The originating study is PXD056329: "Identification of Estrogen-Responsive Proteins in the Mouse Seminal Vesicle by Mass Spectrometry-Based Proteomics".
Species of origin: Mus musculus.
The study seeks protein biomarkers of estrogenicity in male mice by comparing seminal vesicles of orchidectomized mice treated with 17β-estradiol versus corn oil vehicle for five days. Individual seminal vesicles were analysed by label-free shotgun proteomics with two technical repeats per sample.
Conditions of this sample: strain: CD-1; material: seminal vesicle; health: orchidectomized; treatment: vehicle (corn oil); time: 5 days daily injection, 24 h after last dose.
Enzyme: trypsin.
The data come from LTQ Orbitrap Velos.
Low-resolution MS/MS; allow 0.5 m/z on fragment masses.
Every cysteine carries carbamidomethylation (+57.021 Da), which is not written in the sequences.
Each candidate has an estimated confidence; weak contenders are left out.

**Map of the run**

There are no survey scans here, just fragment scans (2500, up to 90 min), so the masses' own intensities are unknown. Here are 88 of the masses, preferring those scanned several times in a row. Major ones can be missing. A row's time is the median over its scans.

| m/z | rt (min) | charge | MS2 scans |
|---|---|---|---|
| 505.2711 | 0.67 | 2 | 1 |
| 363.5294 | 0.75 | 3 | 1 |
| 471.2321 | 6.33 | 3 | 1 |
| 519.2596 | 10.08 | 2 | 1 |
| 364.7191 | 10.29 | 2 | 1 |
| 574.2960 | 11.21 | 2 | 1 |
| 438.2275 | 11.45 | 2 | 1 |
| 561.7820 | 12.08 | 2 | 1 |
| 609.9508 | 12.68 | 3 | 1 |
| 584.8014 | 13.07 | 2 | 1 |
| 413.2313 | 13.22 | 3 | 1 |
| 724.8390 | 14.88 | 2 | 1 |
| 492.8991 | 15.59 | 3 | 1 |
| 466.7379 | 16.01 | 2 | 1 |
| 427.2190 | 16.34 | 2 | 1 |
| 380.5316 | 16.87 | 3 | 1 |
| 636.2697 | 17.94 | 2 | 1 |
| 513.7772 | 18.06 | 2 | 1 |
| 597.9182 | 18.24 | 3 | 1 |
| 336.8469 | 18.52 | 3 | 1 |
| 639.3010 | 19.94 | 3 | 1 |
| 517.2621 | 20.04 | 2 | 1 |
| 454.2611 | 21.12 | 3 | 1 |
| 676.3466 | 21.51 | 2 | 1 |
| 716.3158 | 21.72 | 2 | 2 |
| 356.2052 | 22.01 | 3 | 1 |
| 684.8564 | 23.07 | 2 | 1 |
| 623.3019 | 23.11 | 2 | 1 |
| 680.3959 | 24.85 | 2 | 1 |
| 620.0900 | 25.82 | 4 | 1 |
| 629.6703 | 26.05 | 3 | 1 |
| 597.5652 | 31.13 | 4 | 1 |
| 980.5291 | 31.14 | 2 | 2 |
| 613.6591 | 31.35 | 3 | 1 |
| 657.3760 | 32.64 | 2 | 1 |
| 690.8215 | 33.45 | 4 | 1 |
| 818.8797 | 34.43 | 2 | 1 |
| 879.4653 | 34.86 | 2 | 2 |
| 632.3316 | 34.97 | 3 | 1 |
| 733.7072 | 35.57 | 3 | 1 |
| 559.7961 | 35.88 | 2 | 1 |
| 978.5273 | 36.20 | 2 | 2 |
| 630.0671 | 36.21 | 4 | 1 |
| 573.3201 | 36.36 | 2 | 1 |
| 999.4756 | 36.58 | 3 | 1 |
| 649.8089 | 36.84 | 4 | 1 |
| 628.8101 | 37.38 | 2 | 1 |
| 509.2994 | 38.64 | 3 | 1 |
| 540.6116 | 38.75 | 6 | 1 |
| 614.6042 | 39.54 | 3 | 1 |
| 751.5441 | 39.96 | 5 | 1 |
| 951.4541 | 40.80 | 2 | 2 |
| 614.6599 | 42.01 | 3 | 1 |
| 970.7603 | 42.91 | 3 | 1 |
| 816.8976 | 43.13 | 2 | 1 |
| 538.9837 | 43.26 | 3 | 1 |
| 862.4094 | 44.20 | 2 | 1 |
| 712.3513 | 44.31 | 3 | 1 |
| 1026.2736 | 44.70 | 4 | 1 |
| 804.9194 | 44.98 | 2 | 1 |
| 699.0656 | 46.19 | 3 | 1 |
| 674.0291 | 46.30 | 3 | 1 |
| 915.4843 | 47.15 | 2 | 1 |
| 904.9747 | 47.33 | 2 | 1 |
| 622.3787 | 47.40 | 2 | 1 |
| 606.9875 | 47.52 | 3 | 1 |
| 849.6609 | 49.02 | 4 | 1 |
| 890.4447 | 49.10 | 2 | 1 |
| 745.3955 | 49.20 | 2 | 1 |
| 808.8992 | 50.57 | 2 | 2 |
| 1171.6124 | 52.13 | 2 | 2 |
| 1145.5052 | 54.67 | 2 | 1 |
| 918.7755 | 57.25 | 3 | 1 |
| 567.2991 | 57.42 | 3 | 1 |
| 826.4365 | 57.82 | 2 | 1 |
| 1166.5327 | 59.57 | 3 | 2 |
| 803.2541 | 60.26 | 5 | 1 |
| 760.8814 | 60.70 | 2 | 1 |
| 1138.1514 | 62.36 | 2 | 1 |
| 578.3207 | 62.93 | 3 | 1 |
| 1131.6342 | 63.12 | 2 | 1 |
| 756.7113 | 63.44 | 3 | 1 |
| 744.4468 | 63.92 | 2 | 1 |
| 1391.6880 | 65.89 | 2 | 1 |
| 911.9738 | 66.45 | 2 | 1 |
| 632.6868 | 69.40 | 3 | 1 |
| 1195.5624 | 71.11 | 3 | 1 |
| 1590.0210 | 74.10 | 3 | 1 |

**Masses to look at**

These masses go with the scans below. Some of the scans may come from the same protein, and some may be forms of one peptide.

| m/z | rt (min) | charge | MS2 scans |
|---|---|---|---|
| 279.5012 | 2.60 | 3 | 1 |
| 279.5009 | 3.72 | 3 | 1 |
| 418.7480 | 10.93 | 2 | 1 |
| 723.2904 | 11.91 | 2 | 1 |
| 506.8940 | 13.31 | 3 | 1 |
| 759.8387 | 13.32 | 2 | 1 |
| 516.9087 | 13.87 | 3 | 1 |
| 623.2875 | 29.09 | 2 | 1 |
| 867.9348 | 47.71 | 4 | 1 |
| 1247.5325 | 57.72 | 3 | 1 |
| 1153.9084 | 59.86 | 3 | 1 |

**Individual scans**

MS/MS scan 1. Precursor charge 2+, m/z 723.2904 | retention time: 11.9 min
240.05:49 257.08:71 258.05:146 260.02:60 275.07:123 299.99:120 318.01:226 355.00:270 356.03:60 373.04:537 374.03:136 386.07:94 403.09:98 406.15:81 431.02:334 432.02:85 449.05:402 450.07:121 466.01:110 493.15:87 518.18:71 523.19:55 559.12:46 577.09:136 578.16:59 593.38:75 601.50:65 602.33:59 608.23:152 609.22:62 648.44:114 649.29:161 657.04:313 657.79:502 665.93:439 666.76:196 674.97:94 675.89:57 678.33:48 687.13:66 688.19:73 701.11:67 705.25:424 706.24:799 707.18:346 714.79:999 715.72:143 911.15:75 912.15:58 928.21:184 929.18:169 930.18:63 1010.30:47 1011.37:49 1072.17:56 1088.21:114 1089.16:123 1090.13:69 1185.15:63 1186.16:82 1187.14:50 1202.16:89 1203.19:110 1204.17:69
Fragment matches: 373.04 y6++, 518.18 y4, 665.93 b10++, 701.11 b5, 928.21 b7, 1010.30 y8, 1088.21 b8
Matches:
1. CCDHQNLCNKP: 90%
From: Prostate and testis expressed protein 14 (Pate14, Q3UN54)

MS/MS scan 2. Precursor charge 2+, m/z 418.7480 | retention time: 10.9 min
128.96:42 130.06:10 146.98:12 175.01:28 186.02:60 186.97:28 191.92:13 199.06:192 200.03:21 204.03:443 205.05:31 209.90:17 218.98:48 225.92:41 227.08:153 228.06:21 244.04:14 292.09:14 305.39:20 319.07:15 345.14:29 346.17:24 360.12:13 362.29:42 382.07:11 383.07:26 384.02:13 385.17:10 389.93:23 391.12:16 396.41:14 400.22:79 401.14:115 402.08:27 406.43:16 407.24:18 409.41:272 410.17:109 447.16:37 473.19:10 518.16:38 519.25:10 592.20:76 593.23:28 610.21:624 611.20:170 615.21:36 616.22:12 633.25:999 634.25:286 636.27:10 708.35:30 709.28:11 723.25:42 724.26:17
Fragment matches: 128.96 y1-H2O, 186.02 y2-H2O, 199.06 a2, 204.03 y2, 227.08 b2, 409.41 parent-H2O++, 447.16 y4, 518.16 b4, 519.25 b4 13C, 592.20 y5-H2O, 610.21 y5, 611.20 y5 13C, 615.21 b5-H2O, 633.25 b5, 634.25 b5 13C, 723.25 y6, 724.26 y6 13C
Matches:
1. LLYKDGK: 99%
From: Prostate and testis expressed protein 14 (Pate14, Q3UN54) (or a close relative)

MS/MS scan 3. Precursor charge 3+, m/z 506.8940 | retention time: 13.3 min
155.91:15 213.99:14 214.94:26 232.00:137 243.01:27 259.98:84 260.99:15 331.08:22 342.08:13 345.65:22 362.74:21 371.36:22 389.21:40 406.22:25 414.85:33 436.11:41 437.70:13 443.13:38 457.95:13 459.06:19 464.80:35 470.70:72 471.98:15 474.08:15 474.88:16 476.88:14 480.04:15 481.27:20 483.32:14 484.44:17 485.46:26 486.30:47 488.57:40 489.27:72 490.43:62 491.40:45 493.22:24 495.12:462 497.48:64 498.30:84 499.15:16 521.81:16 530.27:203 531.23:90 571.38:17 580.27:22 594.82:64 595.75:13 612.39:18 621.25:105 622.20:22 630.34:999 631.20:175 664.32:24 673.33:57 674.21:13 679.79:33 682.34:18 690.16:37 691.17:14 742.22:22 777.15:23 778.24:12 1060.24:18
Fragment matches: 232.00 a2, 243.01 y2, 259.98 b2, 331.08 b3, 345.65 y6++, 389.21 y7++, 406.22 b8-H2O++, 443.13 y4, 495.12 b9++, 530.27 y5, 531.23 y5 13C, 580.27 b11-H2O++, 594.82 y11++, 621.25 y12-H2O++, 630.34 y12++, 679.79 y13++, 690.16 y6, 691.17 y6 13C, 742.22 b7, 777.15 y7, 778.24 y7 13C
Matches:
1. CVAKPGESCSTVSH: 99%
From: Prostate and testis expressed protein 4 (Pate4, Q09098)

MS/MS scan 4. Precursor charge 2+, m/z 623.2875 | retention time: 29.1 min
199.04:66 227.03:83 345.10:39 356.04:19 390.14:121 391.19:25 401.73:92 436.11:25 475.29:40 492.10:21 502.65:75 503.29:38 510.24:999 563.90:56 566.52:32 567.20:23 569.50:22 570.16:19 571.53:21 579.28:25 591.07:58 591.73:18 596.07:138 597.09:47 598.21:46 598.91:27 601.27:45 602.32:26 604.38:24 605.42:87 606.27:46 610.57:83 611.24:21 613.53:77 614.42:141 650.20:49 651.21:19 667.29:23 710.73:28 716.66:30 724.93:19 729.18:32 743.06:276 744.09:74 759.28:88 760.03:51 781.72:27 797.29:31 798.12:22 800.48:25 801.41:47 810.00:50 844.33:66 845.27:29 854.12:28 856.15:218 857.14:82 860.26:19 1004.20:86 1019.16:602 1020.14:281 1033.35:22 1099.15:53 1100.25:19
Fragment matches: 199.04 a2, 227.03 b2, 390.14 b3, 391.19 b3 13C, 436.11 y3, 503.29 b4, 510.24 y7++, 596.07 y4, 597.09 y4 13C, 614.42 parent-H2O++, 650.20 b5, 651.21 b5 13C, 743.06 y5, 744.09 y5 13C, 856.15 y6, 857.14 y6 13C, 1019.16 y7, 1020.14 y7 13C, 1099.15 b8, 1100.25 b8 13C
Matches:
1. LIYIM(ox)CCEK: 99%
From: Prostate and testis expressed protein 4 (Pate4, Q09098)

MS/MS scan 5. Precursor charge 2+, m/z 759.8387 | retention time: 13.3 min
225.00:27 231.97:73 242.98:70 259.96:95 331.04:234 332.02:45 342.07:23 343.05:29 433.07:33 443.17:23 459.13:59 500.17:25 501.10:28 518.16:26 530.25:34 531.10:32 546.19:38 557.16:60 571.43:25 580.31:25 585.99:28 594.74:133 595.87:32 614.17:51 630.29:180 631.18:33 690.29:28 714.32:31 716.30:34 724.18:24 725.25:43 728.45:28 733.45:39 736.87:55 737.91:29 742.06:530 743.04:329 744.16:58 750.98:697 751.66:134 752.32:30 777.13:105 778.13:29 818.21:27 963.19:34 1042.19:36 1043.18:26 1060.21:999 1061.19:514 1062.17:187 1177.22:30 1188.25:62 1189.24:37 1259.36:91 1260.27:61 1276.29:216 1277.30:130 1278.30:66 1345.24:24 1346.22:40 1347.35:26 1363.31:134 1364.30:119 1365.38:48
The same neutral mass as scan 3, at another charge and at about the same time. The peaks in common include that scan's b3, b7, y2, y4, y6, y7, y11++ and y12++.
Fragment matches: 225.00 y2-H2O, 231.97 a2, 242.98 y2, 259.96 b2, 331.04 b3, 342.07 y3, 443.17 y4, 459.13 b4, 594.74 y11++, 630.29 y12++, 690.29 y6, 724.18 b7-H2O, 725.25 b7-NH3, 742.06 b7, 743.04 b7 13C, 750.98 parent-H2O++, 751.66 parent-NH3++, 777.13 y7, 778.13 y7 13C, 963.19 y9, 1042.19 y10-H2O, 1043.18 y10-H2O 13C, 1060.21 y10, 1061.19 y10 13C, 1177.22 b11, 1188.25 y11, 1189.24 y11 13C, 1259.36 y12, 1260.27 y12 13C, 1276.29 b12, 1277.30 b12 13C, 1363.31 b13, 1364.30 b13 13C
Matches:
1. CVAKPGESCSTVSH: 99%
From: Prostate and testis expressed protein 4 (Pate4, Q09098)

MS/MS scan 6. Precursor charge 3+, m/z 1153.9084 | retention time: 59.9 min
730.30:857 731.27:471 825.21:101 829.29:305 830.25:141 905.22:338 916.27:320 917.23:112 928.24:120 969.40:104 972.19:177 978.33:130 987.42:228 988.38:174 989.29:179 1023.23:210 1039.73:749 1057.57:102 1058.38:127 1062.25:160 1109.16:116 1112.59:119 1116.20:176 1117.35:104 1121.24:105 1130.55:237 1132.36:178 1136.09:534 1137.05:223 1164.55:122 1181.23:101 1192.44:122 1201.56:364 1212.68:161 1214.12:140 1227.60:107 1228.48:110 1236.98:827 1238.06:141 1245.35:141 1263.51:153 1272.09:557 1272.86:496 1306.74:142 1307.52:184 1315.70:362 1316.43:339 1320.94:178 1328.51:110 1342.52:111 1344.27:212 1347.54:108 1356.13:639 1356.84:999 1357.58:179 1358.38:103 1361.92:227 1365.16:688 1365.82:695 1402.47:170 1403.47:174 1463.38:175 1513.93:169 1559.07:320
Fragment matches: 730.30 y7, 731.27 y7 13C, 829.29 y8, 830.25 y8 13C, 916.27 y9, 917.23 y9 13C, 969.40 b9-H2O or y10-H2O, 987.42 y10 or b9, 1058.38 y11, 1112.59 y12-NH3, 1116.20 y23++, 1201.56 b23++, 1227.60 b24-H2O++ or y25-H2O++, 1228.48 b11, 1236.98 y25++ or b24++, 1272.09 b25++, 1306.74 b26-H2O++, 1315.70 b26++, 1365.16 b27++
Matches:
1. DMGLQELAEQLQTTKEESGAVAAAASVPAQSTAR isolated at M+1: 65%
2. DMGLQELAEQLQTTKEESGAVAAAASVPAQ(deam)STAR: 15%
3. another sequence or form: 20%
Either deamidation, or the instrument picked a heavier isotope.
From: Apoptosis-associated speck-like protein containing a CARD (Pycard, Q9EPB4), if the peptide is right

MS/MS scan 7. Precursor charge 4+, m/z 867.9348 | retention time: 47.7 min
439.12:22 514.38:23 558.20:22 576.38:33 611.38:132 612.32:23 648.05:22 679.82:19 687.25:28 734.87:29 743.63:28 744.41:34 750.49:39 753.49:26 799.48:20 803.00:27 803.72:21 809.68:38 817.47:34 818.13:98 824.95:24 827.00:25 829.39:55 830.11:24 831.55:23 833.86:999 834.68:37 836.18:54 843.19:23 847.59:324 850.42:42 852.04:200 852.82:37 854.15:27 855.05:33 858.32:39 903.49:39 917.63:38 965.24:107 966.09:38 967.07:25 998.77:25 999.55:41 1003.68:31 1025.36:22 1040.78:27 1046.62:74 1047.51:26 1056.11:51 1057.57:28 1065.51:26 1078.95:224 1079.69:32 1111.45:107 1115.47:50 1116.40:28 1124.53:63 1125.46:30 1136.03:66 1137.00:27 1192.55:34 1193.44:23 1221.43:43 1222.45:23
Fragment matches: 558.20 b5-H2O, 611.38 y10++, 818.13 b14++, 858.32 b8, 965.24 y24+++, 1078.95 y17++ or y27+++, 1111.45 y28+++, 1136.03 y18++, 1192.55 y19++
Matches:
1. HPPEN(deam)GKPNILNCYVTQFHPPHIEIQM(ox)LK: 95%
From: Beta-2-microglobulin (B2m, P01887)

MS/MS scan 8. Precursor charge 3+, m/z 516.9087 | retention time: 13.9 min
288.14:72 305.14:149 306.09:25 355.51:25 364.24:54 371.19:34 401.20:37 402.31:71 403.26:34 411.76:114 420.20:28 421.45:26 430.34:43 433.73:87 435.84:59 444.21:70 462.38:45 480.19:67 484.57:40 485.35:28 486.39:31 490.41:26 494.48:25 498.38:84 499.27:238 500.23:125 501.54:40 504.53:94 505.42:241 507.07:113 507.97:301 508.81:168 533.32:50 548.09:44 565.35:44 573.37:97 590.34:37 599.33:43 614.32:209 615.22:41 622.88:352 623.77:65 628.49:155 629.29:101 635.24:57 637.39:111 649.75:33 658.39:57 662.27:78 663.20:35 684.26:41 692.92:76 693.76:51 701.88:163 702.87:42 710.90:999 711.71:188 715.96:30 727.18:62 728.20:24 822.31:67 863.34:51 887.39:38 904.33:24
Fragment matches: 305.14 y3, 411.76 y7++, 420.20 y4, 533.32 y5, 573.37 y10++, 590.34 b5, 622.88 b10++, 628.49 y11-H2O++, 637.39 y11++, 662.27 y6, 663.20 y6 13C, 701.88 b12++ or y12-H2O++, 710.90 y12++, 822.31 y7, 887.39 b7
Matches:
1. KFQGEHCEIDASK: 99%
From: Urokinase-type plasminogen activator (Plau, P06869)

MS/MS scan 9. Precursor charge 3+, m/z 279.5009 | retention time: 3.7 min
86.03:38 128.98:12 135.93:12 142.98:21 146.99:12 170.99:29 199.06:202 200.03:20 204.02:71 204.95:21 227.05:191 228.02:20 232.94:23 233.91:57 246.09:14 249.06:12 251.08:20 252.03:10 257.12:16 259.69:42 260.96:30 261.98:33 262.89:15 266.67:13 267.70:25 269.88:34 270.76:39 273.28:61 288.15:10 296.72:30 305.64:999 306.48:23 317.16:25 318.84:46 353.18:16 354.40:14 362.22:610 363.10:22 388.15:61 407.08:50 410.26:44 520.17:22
Fragment matches: 199.06 a2, 204.02 y2, 227.05 b2, 259.69 b4++, 305.64 y5++, 317.16 b5++, 362.22 y6++ or a3
Matches:
1. LLYKDGK: 99%
From: Prostate and testis expressed protein 14 (Pate14, Q3UN54) (or a close relative)

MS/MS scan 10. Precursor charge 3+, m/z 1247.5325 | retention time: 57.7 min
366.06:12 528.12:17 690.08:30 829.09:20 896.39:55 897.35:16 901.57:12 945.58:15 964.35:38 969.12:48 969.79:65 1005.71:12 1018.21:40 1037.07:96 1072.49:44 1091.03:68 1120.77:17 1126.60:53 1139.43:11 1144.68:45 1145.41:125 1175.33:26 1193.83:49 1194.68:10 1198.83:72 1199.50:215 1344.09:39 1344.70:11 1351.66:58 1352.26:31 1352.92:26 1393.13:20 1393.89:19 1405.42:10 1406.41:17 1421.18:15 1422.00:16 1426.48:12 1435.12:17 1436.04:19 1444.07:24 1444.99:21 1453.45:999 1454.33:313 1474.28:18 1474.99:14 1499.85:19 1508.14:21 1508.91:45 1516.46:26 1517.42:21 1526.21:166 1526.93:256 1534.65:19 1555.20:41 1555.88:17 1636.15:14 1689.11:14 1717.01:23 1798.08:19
Fragment matches: nothing assigned
Matches: no peptide assigned

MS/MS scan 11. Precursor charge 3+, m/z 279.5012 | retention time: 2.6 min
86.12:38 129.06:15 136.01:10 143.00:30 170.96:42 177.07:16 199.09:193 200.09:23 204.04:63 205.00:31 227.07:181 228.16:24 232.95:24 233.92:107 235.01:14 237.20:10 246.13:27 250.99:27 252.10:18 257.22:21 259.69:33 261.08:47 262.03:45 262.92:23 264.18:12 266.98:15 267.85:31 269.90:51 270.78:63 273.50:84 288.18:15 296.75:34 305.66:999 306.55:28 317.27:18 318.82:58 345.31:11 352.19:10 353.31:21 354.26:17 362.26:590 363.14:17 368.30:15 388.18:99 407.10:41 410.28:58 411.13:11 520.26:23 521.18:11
The same precursor as scan 9. Shared peaks include scan 9's b2, b4++, y2 and y5++.
Fragment matches: 199.09 a2, 204.04 y2, 227.07 b2, 259.69 b4++, 273.50 parent-H2O+++, 305.66 y5++, 362.26 y6++ or a3
Matches:
1. LLYKDGK: 95%
From: Prostate and testis expressed protein 14 (Pate14, Q3UN54) (or a close relative)

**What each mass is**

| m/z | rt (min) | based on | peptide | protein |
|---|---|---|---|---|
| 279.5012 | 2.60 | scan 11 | LLYKDGK | Pate14 (or a close relative) |
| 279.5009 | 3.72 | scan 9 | LLYKDGK | Pate14 (or a close relative) |
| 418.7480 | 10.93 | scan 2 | LLYKDGK | Pate14 (or a close relative) |
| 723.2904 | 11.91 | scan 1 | CCDHQNLCNKP | Pate14 |
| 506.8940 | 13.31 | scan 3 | CVAKPGESCSTVSH | Pate4 |
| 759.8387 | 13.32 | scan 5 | CVAKPGESCSTVSH | Pate4 |
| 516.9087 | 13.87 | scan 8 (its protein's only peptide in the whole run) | KFQGEHCEIDASK | Plau (rests on one peptide) |
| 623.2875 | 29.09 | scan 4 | LIYIM(ox)CCEK | Pate4 |
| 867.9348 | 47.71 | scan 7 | HPPEN(deam)GKPNILNCYVTQFHPPHIEIQM(ox)LK | B2m |
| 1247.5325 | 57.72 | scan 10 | unlabelled | - |
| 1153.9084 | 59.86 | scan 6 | DMGLQELAEQLQTTKEESGAVAAAASVPAQSTAR isolated at M+1 (uncertain) | Pycard, if the peptide is right |

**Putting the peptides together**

- Scans 1, 2, 9 and 11: 2 peptides of Prostate and testis expressed protein 14 (Pate14, Q3UN54). These scans cover residues 55-61 and 89-99 of its 99 residues. 1 of the peptides could also come from a close relative.
- Scans 3, 4 and 5: 2 peptides of Prostate and testis expressed protein 4 (Pate4, Q09098). These scans cover residues 44-57 and 85-93 of its 99 residues.